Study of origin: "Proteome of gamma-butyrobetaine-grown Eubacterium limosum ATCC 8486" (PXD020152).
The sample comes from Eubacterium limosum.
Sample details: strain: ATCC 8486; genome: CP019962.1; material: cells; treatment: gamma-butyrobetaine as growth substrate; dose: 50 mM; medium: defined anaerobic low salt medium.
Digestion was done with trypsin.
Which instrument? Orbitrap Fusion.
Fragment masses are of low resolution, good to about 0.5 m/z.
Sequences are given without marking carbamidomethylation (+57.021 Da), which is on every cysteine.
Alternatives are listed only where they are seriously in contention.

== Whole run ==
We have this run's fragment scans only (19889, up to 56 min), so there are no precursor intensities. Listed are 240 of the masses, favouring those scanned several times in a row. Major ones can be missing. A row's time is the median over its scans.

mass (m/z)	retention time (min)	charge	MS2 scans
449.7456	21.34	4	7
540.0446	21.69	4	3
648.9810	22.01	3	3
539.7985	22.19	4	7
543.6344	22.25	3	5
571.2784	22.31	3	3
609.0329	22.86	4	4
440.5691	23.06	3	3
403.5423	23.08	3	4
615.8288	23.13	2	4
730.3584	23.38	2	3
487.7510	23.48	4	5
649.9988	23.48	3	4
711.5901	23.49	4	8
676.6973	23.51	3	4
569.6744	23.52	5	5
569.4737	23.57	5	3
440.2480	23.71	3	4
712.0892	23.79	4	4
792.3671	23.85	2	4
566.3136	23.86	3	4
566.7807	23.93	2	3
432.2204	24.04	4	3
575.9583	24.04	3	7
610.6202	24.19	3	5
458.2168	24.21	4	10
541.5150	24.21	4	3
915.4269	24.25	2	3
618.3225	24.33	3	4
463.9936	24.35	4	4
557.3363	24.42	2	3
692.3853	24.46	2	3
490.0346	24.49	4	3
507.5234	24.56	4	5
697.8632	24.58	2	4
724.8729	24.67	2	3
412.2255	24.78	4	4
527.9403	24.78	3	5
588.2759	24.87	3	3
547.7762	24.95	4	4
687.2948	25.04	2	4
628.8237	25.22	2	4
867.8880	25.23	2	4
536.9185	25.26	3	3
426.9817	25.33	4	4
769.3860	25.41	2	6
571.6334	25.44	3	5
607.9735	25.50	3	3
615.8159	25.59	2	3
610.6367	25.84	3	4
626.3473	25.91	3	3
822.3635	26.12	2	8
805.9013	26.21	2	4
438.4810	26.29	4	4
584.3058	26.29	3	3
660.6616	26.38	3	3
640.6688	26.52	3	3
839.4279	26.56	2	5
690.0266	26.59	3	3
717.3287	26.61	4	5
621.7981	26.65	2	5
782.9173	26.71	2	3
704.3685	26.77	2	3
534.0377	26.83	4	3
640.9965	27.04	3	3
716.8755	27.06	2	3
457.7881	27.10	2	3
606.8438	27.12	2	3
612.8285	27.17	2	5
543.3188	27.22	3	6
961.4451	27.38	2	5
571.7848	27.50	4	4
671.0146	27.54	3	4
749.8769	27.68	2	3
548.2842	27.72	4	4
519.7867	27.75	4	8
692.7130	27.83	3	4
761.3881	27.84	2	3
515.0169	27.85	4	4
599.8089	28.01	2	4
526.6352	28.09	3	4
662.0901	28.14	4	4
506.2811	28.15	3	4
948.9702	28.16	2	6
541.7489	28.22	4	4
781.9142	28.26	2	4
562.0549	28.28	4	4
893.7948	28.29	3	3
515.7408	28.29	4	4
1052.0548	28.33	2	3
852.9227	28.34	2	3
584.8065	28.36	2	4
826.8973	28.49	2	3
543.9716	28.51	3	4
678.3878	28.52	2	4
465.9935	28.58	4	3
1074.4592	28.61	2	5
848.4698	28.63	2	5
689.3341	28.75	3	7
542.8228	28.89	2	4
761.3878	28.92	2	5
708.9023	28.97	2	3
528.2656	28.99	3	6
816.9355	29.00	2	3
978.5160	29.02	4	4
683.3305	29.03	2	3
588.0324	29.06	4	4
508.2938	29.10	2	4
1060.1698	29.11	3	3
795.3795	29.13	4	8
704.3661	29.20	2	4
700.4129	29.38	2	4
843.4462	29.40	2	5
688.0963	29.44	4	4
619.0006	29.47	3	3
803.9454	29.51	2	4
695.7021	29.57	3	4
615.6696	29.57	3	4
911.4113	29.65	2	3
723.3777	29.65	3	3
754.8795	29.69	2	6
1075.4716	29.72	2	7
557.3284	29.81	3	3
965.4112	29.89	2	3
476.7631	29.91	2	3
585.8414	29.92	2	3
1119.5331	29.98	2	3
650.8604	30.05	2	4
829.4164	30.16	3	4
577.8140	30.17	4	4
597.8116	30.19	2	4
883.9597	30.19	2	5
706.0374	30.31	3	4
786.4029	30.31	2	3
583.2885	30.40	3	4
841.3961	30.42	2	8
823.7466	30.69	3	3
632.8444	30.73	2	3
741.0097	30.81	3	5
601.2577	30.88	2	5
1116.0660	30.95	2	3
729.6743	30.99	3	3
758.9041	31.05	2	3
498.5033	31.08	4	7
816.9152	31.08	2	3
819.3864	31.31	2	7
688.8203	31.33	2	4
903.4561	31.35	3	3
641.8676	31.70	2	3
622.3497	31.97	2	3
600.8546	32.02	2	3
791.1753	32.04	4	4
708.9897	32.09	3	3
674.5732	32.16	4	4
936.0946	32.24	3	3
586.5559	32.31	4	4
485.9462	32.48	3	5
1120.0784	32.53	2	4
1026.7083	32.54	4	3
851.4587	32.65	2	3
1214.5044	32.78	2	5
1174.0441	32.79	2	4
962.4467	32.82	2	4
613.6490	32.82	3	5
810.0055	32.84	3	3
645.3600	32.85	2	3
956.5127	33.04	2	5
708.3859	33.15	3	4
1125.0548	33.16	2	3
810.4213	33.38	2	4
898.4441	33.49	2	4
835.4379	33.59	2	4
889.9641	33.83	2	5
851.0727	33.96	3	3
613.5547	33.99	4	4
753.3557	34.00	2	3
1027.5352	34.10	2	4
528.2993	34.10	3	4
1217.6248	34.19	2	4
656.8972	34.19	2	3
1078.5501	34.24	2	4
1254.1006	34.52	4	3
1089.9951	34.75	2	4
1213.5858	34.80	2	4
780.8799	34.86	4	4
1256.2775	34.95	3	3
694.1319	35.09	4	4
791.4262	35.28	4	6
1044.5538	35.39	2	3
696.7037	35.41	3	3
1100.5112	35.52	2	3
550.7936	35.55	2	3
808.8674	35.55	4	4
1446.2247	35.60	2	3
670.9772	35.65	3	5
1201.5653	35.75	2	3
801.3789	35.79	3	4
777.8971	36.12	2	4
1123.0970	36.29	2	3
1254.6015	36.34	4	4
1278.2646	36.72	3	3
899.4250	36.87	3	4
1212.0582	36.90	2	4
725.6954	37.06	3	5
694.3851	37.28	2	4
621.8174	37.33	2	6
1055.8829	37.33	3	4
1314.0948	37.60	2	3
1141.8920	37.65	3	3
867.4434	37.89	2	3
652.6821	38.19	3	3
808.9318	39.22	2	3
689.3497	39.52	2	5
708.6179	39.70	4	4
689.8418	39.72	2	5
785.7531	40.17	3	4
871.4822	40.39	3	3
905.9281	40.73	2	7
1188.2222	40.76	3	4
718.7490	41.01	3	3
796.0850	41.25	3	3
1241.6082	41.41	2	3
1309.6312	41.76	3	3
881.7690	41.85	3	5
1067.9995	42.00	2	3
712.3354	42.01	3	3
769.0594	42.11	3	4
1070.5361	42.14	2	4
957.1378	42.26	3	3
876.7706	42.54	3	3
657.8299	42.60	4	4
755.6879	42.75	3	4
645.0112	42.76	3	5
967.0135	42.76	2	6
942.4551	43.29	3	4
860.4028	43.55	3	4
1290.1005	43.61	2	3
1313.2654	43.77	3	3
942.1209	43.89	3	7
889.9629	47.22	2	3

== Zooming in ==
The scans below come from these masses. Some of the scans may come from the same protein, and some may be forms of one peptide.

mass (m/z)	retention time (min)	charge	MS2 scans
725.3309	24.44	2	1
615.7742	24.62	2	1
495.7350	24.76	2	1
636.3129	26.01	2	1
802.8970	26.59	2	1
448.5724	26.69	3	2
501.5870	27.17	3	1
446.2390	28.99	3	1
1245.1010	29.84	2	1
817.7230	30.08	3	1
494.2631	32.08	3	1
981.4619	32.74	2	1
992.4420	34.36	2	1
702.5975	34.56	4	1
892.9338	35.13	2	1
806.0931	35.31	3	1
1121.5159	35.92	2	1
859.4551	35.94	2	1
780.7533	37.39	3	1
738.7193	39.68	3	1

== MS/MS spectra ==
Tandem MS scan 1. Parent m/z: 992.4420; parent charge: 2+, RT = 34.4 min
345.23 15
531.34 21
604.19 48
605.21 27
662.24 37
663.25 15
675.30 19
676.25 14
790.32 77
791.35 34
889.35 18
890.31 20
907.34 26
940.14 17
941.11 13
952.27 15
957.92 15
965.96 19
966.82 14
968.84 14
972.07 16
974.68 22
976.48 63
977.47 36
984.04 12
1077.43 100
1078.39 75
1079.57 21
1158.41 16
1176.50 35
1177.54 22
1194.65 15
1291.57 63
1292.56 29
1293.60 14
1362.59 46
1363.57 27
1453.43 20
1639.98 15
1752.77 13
Peak assignments: y3 +LGR at 345.23 | y5 +GE at 531.34 | y6 +M at 662.24 | y7 +Q at 790.32 | y8 +W at 976.48 | y9 +T at 1077.43 | y10 +V at 1176.50 | y11 +D at 1291.57 | y12 +A at 1362.59 | b8 at 907.34 | b12 at 1453.43 | b15 +GEL at 1752.77 | b5-H2O at 604.19 | b6-H2O at 675.30 | b8-H2O at 889.35 | b8-NH3 at 890.31 | y6 iso1 at 663.25 | y7 iso1 at 791.35 | y8 iso1 at 977.47 | y9 iso1 at 1078.39 | y10 iso1 at 1177.54 | y11 iso1 at 1292.56 | y12 iso1 at 1363.57
Interpretation: ECFNAADVTWQMGELGR
Match confidence: almost certain, 99%
Other possibilities: none
Source protein: M18 family aminopeptidase (B2M23_19795, A0AAC9QXN0)

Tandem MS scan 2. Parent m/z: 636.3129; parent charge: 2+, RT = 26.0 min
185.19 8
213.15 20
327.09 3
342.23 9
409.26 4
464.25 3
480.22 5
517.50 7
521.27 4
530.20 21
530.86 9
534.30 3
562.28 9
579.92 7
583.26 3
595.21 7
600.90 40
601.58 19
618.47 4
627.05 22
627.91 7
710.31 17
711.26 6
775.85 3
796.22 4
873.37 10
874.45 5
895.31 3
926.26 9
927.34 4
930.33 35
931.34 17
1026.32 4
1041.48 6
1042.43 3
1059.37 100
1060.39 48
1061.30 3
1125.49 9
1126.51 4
Peak assignments: y3 +YVK at 409.26 | y4 +A at 480.22 | y5 +D at 595.21 | y6 +D at 710.31 | y7 +Y at 873.37 | y8 +G at 930.33 | y9 +E at 1059.37 | y9(2+) at 530.20 | y10(2+) +V at 579.92 | b2 +LV at 213.15 | b3 +E at 342.23 | b5 +GY at 562.28 | b9 at 1026.32 | b10 +V at 1125.49 | y9-H2O at 1041.48 | y9-H2O(2+) at 521.27 | a2 at 185.19 | a5 at 534.30 | parent-H2O(2+) at 627.05 | y6 iso1 at 711.26 | y7 iso1 at 874.45 | y8 iso1 at 931.34 | y9 iso1 at 1060.39 | b10 iso1 at 1126.51
Interpretation: LVEGYDDAYVK
Match confidence: almost certain, 99%
Other possibilities: none
Source protein: ATPase (B2M23_18750, A0AAC9QXL7)

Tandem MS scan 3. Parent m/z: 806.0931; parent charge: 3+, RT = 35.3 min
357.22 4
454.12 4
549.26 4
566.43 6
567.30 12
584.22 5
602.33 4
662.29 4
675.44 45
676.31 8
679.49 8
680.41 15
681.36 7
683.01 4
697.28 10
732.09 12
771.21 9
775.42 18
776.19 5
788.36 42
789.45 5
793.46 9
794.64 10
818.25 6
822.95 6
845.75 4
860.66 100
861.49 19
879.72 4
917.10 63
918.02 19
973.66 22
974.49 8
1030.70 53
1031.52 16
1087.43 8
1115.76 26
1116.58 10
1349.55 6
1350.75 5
Peak assignments: y6 at 602.33 | y12 at 1349.55 | y12(2+) at 675.44 | y13(2+) +I at 732.09 | y14(2+) +S at 775.42 | y16(2+) +IG at 860.66 | y17(2+) +I at 917.10 | y18(2+) +L at 973.66 | y19(2+) +N at 1030.70 | y20(2+) +L at 1087.43 | y21(2+) +G at 1115.76 | b4 at 357.22 | b6 +NL at 584.22 | b7 +I at 697.28 | b5-NH3 at 454.12 | b6-H2O at 566.43 | b6-NH3 at 567.30 | b7-H2O at 679.49 | b7-NH3 at 680.41 | b8-NH3 at 793.46 | b7-NH3 iso1 at 681.36
Interpretation: GEGLNLIIGSIPYEDKDIGDAVK
Match confidence: almost certain, 99%
Other possibilities: none
Source protein: M18 family aminopeptidase (B2M23_19795, A0AAC9QXN0)

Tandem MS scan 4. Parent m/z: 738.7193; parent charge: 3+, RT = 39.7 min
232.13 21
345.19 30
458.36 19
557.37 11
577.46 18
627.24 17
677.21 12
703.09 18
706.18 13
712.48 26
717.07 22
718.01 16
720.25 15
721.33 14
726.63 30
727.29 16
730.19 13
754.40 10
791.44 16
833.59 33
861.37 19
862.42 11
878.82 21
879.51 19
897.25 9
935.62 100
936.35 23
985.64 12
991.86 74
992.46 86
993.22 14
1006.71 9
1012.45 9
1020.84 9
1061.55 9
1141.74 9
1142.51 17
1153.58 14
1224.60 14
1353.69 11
Peak assignments: y2 +GR at 232.13 | y3 +I at 345.19 | y4 +I at 458.36 | y5 +V at 557.37 | y8 +GSC at 861.37 | y10 +AE at 1061.55 | b6 at 627.24 | b11 at 1153.58 | b11(2+) at 577.46 | b12 +A at 1224.60 | b13 +E at 1353.69 | b13(2+) at 677.21 | b14(2+) +G at 706.18 | b17(2+) +SCV at 878.82 | b18(2+) +I at 935.62 | b19(2+) +I at 992.46 | b20(2+) +G at 1020.84 | y19-H2O(2+) at 1006.71 | a7 at 712.48 | y8 iso1 at 862.42
Interpretation: LAEAEIINDLAAEGSCVIIGR
Match confidence: highly likely, 90%
Other possibilities: none
Source protein: Cytidylate kinase-like family protein (B2M23_09085, A0AAC9QU39)

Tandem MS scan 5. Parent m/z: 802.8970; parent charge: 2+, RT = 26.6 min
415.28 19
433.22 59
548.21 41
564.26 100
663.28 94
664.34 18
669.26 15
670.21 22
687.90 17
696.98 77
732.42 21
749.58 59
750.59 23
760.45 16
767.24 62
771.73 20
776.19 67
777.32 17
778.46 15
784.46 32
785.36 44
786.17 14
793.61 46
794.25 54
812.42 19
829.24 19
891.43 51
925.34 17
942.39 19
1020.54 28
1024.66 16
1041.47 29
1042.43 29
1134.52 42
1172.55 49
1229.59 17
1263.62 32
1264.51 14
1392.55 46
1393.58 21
Peak assignments: y4 at 433.22 | y5 +M at 564.26 | y6 +V at 663.28 | y8 +DI at 891.43 | y9 +E at 1020.54 | y10 +N at 1134.52 | y11 +E at 1263.62 | y12 +E at 1392.55 | y12(2+) at 696.98 | b7 at 829.24 | b8 +I at 942.39 | b9 +V at 1041.47 | b10 +M at 1172.55 | b11 +G at 1229.59 | y4-H2O at 415.28 | y12-H2O(2+) at 687.90 | b8-NH3 at 925.34 | parent-H2O(2+) at 794.25 | y6 iso1 at 664.34 | y11 iso1 at 1264.51 | y12 iso1 at 1393.58
Interpretation: LVEENEDIVMGTQK
Match confidence: almost certain, 99%
Other possibilities: none
Source protein: DNA gyrase subunit A (gyrA, A0AAC9QRL4)

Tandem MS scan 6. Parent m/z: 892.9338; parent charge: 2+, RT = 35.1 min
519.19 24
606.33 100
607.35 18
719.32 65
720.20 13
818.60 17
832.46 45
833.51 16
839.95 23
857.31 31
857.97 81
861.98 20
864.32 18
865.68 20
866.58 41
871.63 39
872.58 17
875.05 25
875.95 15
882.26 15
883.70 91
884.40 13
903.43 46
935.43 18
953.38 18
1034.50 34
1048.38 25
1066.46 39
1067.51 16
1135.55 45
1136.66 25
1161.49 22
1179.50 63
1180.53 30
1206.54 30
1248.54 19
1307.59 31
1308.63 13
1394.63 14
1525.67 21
Peak assignments: y4 at 519.19 | y5 +S at 606.33 | y6 +L at 719.32 | y7 +I at 832.46 | y8 +A at 903.43 | y9 +M at 1034.50 | y10 +T at 1135.55 | y11 +A at 1206.54 | y12 +T at 1307.59 | y14 +AF at 1525.67 | b8 at 882.26 | b9 +A at 953.38 | b10 +I at 1066.46 | b11 +L at 1179.50 | b13 +SQ at 1394.63 | b8-H2O at 864.32 | b9-H2O at 935.43 | b10-H2O at 1048.38 | b11-H2O at 1161.49 | b12-H2O at 1248.54 | parent-H2O(2+) at 883.70 | y5 iso1 at 607.35 | y6 iso1 at 720.20 | y7 iso1 at 833.51 | b10 iso1 at 1067.51 | y10 iso1 at 1136.66 | b11 iso1 at 1180.53 | y12 iso1 at 1308.63
Interpretation: VCAFTATMAILSQDEK
Match confidence: almost certain, 99%
Other possibilities: none
Source protein: M18 family aminopeptidase (B2M23_19795, A0AAC9QXN0)

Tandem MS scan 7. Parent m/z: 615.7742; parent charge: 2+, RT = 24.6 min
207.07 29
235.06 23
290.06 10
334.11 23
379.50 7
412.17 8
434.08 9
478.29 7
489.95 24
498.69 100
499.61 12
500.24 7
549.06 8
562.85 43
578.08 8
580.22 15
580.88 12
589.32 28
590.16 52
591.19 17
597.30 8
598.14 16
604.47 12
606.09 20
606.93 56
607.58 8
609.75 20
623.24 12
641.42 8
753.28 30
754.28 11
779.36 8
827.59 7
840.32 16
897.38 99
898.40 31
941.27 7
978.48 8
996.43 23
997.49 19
Peak assignments: y2 +DR at 290.06 | y5 +GQD at 590.16 | y6 +Y at 753.28 | y7 +S at 840.32 | y8 +G at 897.38 | y9 +V at 996.43 | y9(2+) at 498.69 | b2 +SF at 235.06 | b3 +V at 334.11 | b5 +GS at 478.29 | b9 at 941.27 | y9-H2O at 978.48 | b6-H2O at 623.24 | a2 at 207.07 | parent-H2O(2+) at 606.93 | y5 iso1 at 591.19 | y6 iso1 at 754.28 | y8 iso1 at 898.40
Interpretation: SFVGSYGQDDR
Match confidence: almost certain, 99%
Other possibilities: none
Source protein: M18 family aminopeptidase (B2M23_19795, A0AAC9QXN0)

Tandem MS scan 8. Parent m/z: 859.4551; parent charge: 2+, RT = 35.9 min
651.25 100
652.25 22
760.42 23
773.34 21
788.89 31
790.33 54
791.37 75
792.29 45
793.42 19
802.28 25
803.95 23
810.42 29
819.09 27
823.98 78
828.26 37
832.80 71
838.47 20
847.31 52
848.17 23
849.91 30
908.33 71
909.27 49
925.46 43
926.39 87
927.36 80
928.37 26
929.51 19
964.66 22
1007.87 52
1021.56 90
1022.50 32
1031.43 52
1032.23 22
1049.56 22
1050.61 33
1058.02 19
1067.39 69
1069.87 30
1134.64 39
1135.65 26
Peak assignments: y5 at 651.25 | y8 +GSI at 908.33 | y9 +I at 1021.56 | y10 +I at 1134.64 | b8 at 810.42 | b11 +GSI at 1067.39 | b11-H2O at 1049.56 | y5 iso1 at 652.25 | y8 iso1 at 909.27 | y9 iso1 at 1022.50 | y10 iso1 at 1135.65
Interpretation: GEGLNLIIGSIPYEDK
Match confidence: highly likely, 90%
Other possibilities: none
Source protein: M18 family aminopeptidase (B2M23_19795, A0AAC9QXN0)

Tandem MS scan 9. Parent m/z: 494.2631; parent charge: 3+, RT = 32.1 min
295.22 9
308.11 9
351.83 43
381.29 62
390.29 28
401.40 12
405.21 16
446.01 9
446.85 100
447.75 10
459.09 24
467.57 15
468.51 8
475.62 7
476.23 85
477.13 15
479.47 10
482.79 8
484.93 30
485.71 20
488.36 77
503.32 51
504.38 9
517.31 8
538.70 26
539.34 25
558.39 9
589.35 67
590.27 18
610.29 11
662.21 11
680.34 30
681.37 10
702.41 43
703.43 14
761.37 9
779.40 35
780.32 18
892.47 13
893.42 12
Peak assignments: y3 +EEK at 405.21 | y4 +A at 476.23 | y5 +L at 589.35 | y5(2+) at 295.22 | y6 +L at 702.41 | y6(2+) at 351.83 | y7(2+) +V at 401.40 | b6 at 680.34 | b7 +V at 779.40 | b7(2+) at 390.29 | b8 +L at 892.47 | b8(2+) at 446.85 | b9(2+) +L at 503.32 | b7-H2O at 761.37 | b7-H2O(2+) at 381.29 | parent-H2O(3+) at 488.36 | y4 iso1 at 477.13 | y5 iso1 at 590.27 | b6 iso1 at 681.37 | y6 iso1 at 703.43 | b7 iso1 at 780.32
Interpretation: LCAAYTVLLAEEK
Match confidence: highly likely, 90%
Other possibilities: none
Source protein: M18 family aminopeptidase (B2M23_19795, A0AAC9QXN0)

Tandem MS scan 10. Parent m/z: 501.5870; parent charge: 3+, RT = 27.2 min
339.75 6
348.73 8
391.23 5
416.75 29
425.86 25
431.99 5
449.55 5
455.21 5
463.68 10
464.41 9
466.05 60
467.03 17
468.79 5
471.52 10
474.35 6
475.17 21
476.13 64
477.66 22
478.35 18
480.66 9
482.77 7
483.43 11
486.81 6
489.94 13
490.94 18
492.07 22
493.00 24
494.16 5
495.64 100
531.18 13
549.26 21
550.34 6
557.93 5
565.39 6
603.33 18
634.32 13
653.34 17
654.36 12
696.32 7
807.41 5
Peak assignments: y3 +TDR at 391.23 | y4 +T at 492.07 | y5 +G at 549.26 | y6 +F at 696.32 | y6(2+) at 348.73 | y8(2+) +PG at 425.86 | b6 at 653.34 | b8 +PG at 807.41 | b9(2+) +F at 477.66 | y4-H2O at 474.35 | y4-NH3 at 475.17 | y5-H2O at 531.18 | parent-H2O(3+) at 495.64 | y5 iso1 at 550.34
Interpretation: IHAVTMPGFGTTDR
Match confidence: highly likely, 90%
Other possibilities: none
Source protein: Glutamine-dependent NAD(+) synthetase (nadE, A0AAC9QSX5)

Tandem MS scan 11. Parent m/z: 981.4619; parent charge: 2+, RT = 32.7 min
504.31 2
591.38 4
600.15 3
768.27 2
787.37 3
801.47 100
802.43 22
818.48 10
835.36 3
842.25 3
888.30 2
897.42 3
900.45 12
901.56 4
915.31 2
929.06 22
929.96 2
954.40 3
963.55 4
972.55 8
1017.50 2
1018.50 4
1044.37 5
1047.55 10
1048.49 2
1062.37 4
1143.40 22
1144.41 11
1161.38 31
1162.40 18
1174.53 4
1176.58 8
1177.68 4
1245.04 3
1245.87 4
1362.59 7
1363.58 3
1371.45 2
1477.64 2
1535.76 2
Peak assignments: y4 at 504.31 | y5 +S at 591.38 | y7 +PL at 801.47 | y8 +V at 900.45 | y9 +F at 1047.55 | y10 +E at 1176.58 | y12 +GE at 1362.59 | y13 +D at 1477.64 | y15(2+) +TG at 818.48 | b5 at 600.15 | b8 +GEE at 915.31 | b9 +F at 1062.37 | b10 +V at 1161.38 | b12 +PL at 1371.45 | b7-H2O at 768.27 | b8-H2O at 897.42 | b9-H2O at 1044.37 | b10-H2O at 1143.40 | parent-H2O(2+) at 972.55 | y7 iso1 at 802.43 | y8 iso1 at 901.56 | y9 iso1 at 1048.49 | b10-H2O iso1 at 1144.41 | b10 iso1 at 1162.40 | y10 iso1 at 1177.68 | y12 iso1 at 1363.58
Interpretation: YYTGDGEEFVPLSSEIR
Match confidence: almost certain, 99%
Other possibilities: none
Source protein: ATPase (B2M23_18750, A0AAC9QXL7)

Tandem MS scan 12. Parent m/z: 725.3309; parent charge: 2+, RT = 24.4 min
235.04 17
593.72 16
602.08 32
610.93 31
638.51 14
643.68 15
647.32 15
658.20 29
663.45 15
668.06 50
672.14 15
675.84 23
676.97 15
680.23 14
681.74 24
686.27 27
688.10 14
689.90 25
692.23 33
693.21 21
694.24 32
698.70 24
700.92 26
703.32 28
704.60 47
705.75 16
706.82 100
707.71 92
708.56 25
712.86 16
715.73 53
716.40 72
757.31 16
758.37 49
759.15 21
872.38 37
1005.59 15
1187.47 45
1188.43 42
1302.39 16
Peak assignments: y6 at 758.37 | y7 +N at 872.38 | y10 +ADE at 1187.47 | y11(2+) +V at 643.68 | b6 at 692.23 | a2 at 235.04 | parent-H2O(2+) at 716.40 | y10 iso1 at 1188.43
Interpretation: YVADENPDEEIR
Match confidence: highly likely, 90%
Other possibilities: none
Source protein: Glutamine-dependent NAD(+) synthetase (nadE, A0AAC9QSX5)

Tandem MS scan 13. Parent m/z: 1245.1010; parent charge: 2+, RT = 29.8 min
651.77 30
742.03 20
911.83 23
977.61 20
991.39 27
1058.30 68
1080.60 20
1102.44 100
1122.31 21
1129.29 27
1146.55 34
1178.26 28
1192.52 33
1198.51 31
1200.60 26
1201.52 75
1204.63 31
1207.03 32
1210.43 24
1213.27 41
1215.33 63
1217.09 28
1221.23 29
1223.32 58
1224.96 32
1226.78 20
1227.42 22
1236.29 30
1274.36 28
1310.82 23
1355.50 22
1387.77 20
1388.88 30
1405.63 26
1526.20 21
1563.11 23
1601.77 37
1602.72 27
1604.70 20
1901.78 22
Peak assignments: y11 at 1102.44 | y12 +I at 1215.33 | y15 +KEE at 1601.77 | y20(2+) at 1058.30 | b11 at 1274.36 | b12 +I at 1387.77 | parent-H2O(2+) at 1236.29 | y15 iso1 at 1602.72
Interpretation: TLCTILADKEEIGSYGSTGMQSK
Match confidence: about even, 60%
Other possibilities: anything else, about even, 40%
Source protein: M18 family aminopeptidase (B2M23_19795, A0AAC9QXN0), if the peptide is right

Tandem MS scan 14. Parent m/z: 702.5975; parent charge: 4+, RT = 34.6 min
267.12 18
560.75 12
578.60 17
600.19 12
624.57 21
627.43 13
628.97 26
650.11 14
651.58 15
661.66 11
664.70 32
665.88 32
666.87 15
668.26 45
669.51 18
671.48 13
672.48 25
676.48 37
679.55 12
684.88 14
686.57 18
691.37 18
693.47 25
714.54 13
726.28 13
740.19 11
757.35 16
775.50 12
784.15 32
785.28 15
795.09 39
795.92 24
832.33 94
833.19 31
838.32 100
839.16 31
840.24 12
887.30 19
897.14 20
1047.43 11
Peak assignments: y13(2+) at 784.15 | y14(3+) +I at 560.75 | y15(2+) +L at 897.14 | y19(3+) at 757.35 | y20(3+) +N at 795.09 | y21(3+) +E at 838.32 | y22(3+) +F at 887.30 | a2 at 267.12
Interpretation: FFENEM[Oxidation]AELIDLTEDHKPELTLR picked at isotope +1
Match confidence: almost certain, 99%
Other possibilities: none
Source protein: M18 family aminopeptidase (B2M23_19795, A0AAC9QXN0)

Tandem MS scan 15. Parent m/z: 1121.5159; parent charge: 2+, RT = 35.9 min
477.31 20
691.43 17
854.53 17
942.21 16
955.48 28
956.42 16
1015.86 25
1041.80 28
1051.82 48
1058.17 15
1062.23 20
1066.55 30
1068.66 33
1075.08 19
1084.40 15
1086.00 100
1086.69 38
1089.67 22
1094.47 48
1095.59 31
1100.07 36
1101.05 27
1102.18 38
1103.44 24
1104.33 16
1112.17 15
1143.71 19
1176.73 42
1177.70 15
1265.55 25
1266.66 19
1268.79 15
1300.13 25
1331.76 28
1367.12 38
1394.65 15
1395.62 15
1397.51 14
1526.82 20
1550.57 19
Peak assignments: y5 at 477.31 | y7 +TI at 691.43 | y8 +Y at 854.53 | y9 +T at 955.48 | y11 +YF at 1265.55 | y12 +E at 1394.65 | b12 at 1550.57 | parent-H2O(2+) at 1112.17 | y9 iso1 at 956.42 | y11 iso1 at 1266.66 | y12 iso1 at 1395.62
Interpretation: MENLNNMEYFTYTIGSVSK picked at isotope +1
Match confidence: highly likely, 85%
Other possibilities: anything else, less likely, 15%
Source protein: ATPase (B2M23_18750, A0AAC9QXL7)

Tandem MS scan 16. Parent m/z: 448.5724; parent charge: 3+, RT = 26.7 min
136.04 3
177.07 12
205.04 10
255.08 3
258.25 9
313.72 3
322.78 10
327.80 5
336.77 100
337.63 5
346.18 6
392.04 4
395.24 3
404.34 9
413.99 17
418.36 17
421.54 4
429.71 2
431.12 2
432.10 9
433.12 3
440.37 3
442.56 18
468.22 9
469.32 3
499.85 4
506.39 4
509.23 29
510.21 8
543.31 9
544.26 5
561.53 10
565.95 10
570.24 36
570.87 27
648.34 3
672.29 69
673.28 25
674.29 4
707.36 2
Peak assignments: y3 +QAK at 346.18 | y4 +Y at 509.23 | y4(2+) at 255.08 | y8(2+) at 506.39 | y9(2+) +K at 570.24 | b2 +GF at 205.04 | b5 +KPL at 543.31 | b7(2+) +EY at 418.36 | b8(2+) +Y at 499.85 | a2 at 177.07 | y5(2+) or b6(2+) at 336.77 | y5 or b6 at 672.29 | parent-H2O(3+) at 442.56 | imm(Y) at 136.04 | y4 iso1 at 510.21
Interpretation: GFKPLEYYQAK
Match confidence: almost certain, 99%
Other possibilities: none
Source protein: M18 family aminopeptidase (B2M23_19795, A0AAC9QXN0)

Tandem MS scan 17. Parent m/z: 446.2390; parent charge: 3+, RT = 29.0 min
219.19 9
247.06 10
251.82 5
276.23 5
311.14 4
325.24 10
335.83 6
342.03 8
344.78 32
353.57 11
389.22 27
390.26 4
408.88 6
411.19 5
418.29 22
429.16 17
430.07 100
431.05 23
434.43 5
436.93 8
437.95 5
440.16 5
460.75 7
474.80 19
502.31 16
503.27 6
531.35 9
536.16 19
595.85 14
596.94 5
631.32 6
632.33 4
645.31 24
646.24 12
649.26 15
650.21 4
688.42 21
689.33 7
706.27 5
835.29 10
Peak assignments: y2 +EK at 276.23 | y3 +L at 389.22 | y4 +I at 502.31 | y4(2+) at 251.82 | y6 +GE at 688.42 | y6(2+) at 344.78 | b4 at 536.16 | b5 +L at 649.26 | b5(2+) at 325.24 | b6 +G at 706.27 | b6(2+) at 353.57 | b7 +E at 835.29 | b7(2+) at 418.29 | b8(2+) +I at 474.80 | y6-H2O(2+) at 335.83 | b9(2+) or y9-H2O(2+) at 531.35 | b10(2+) or y10-H2O(2+) at 595.85 | y3 iso1 at 390.26 | y4 iso1 at 503.27 | b5 iso1 at 650.21
Interpretation: KEYDLGEILEK
Match confidence: almost certain, 99%
Other possibilities: none
Source protein: ATPase (B2M23_18750, A0AAC9QXL7)

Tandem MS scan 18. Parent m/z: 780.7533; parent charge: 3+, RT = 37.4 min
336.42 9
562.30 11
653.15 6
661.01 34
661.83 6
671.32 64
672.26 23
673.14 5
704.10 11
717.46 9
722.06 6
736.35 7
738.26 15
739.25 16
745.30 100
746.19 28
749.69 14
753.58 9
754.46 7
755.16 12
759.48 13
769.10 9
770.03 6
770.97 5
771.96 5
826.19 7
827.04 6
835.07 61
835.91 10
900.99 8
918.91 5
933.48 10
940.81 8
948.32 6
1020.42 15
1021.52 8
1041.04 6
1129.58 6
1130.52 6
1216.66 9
Peak assignments: y7 at 671.32 | y7(2+) at 336.42 | y11(2+) at 562.30 | y14(2+) +PVS at 704.10 | b6 at 717.46 | b8 +DT at 933.48 | b10 +PV at 1129.58 | b11 +S at 1216.66 | b13(2+) +PE at 722.06 | b15(2+) +LL at 835.07 | y15-H2O(2+) at 745.30 | b15-H2O(2+) at 826.19 | y7 iso1 at 672.26
Interpretation: ILYDVLDTPVSPELLPPDASGK picked at isotope +1
Match confidence: highly likely, 90%
Other possibilities: none
Source protein: Glutamine-dependent NAD(+) synthetase (nadE, A0AAC9QSX5)

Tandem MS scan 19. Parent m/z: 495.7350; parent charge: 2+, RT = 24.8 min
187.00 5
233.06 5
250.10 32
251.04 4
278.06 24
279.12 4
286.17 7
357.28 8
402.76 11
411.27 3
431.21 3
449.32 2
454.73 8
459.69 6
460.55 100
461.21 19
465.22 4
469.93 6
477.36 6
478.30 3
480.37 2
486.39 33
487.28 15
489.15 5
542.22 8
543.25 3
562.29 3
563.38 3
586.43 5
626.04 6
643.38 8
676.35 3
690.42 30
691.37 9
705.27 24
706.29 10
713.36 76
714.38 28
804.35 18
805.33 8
Peak assignments: y3 +TYK at 411.27 | y4 +M at 542.22 | y5 +Y at 705.27 | y6 +V at 804.35 | y6(2+) at 402.76 | y7(2+) +D at 460.55 | b2 +AD at 187.00 | b3 +V at 286.17 | b4 +Y at 449.32 | b4-H2O at 431.21 | b5-H2O at 562.29 | parent-H2O(2+) at 486.39 | y4 iso1 at 543.25 | y5 iso1 at 706.29 | y6 iso1 at 805.33
Interpretation: ADVYMTYK
Match confidence: almost certain, 99%
Other possibilities: none
Source protein: M18 family aminopeptidase (B2M23_19795, A0AAC9QXN0)

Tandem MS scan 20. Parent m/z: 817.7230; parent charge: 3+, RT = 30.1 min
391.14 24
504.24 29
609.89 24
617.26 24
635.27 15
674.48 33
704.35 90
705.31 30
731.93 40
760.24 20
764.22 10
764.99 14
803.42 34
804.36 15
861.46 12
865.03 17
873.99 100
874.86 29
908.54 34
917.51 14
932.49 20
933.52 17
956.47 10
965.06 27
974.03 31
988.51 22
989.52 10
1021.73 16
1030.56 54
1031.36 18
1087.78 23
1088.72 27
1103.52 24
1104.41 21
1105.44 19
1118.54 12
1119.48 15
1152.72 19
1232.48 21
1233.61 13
Peak assignments: y3 +DEK at 391.14 | y4 +L at 504.24 | y6 +SI at 704.35 | y7 +V at 803.42 | y9 +GQ at 988.51 | y10 +D at 1103.52 | y11 +E at 1232.48 | y16(2+) at 908.54 | b5 at 635.27 | b7 +PE at 861.46 | b10(2+) +EDI at 609.89 | b11(2+) +E at 674.48 | b12(2+) +D at 731.93 | b13(2+) +G at 760.24 | b15(2+) +QV at 873.99 | b16(2+) +S at 917.51 | b17(2+) +I at 974.03 | b20(2+) +LDE at 1152.72 | b15-H2O(2+) at 865.03 | b17-H2O(2+) at 965.06 | y18(2+) or b18(2+) at 1030.56 | y6 iso1 at 705.31 | y7 iso1 at 804.36 | y9 iso1 at 989.52 | y10 iso1 at 1104.41 | y11 iso1 at 1233.61
Interpretation: VYKEDPEEDIEDGQVSILDEK picked at isotope +1
Match confidence: almost certain, 99%
Other possibilities: none
Source protein: DNA gyrase subunit A (gyrA, A0AAC9QRL4)

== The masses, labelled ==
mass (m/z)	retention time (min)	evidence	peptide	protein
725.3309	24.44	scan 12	YVADENPDEEIR	nadE
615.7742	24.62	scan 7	SFVGSYGQDDR	M18 family aminopeptidase (A0AAC9QXN0)
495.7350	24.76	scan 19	ADVYMTYK	M18 family aminopeptidase (A0AAC9QXN0)
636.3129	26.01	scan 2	LVEGYDDAYVK	ATPase (A0AAC9QXL7)
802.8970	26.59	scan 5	LVEENEDIVMGTQK	gyrA
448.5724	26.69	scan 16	GFKPLEYYQAK	M18 family aminopeptidase (A0AAC9QXN0)
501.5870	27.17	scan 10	IHAVTMPGFGTTDR	nadE
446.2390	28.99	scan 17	KEYDLGEILEK	ATPase (A0AAC9QXL7)
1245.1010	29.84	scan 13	TLCTILADKEEIGSYGSTGMQSK (uncertain)	M18 family aminopeptidase (A0AAC9QXN0), if the peptide is right
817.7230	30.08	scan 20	VYKEDPEEDIEDGQVSILDEK picked at isotope +1	gyrA
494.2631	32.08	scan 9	LCAAYTVLLAEEK	M18 family aminopeptidase (A0AAC9QXN0)
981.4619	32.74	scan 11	YYTGDGEEFVPLSSEIR	ATPase (A0AAC9QXL7)
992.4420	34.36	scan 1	ECFNAADVTWQMGELGR	M18 family aminopeptidase (A0AAC9QXN0)
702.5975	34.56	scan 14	FFENEM[Oxidation]AELIDLTEDHKPELTLR picked at isotope +1	M18 family aminopeptidase (A0AAC9QXN0)
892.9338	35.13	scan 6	VCAFTATMAILSQDEK	M18 family aminopeptidase (A0AAC9QXN0)
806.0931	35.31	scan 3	GEGLNLIIGSIPYEDKDIGDAVK	M18 family aminopeptidase (A0AAC9QXN0)
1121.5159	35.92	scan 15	MENLNNMEYFTYTIGSVSK picked at isotope +1	ATPase (A0AAC9QXL7)
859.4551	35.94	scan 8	GEGLNLIIGSIPYEDK	M18 family aminopeptidase (A0AAC9QXN0)
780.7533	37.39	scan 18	ILYDVLDTPVSPELLPPDASGK picked at isotope +1	nadE
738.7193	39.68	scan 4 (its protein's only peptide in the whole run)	LAEAEIINDLAAEGSCVIIGR	Cytidylate kinase-like family protein (A0AAC9QU39) (rests on one peptide)

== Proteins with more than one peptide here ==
- Scans 1, 3, 6, 7, 8, 9, 14, 16 and 19: 9 peptides of M18 family aminopeptidase (B2M23_19795, A0AAC9QXN0). These scans cover residues 54-77, 206-228, 267-293, 322-344, 408-424 and 464-471 of its 480 residues. Scan 13 may belong here too.
- Scans 2, 11, 15 and 17: 4 peptides of ATPase (B2M23_18750, A0AAC9QXL7). These scans cover residues 100-110, 152-170, 223-233 and 636-652 of its 655 residues.
- Scans 5 and 20: 2 peptides of DNA gyrase subunit A (gyrA, A0AAC9QRL4). These scans cover residues 662-675 and 814-834 of its 834 residues.
- Scans 10, 12 and 18: 3 peptides of Glutamine-dependent NAD(+) synthetase (nadE, A0AAC9QSX5). These scans cover residues 385-398, 505-516 and 518-539 of its 649 residues.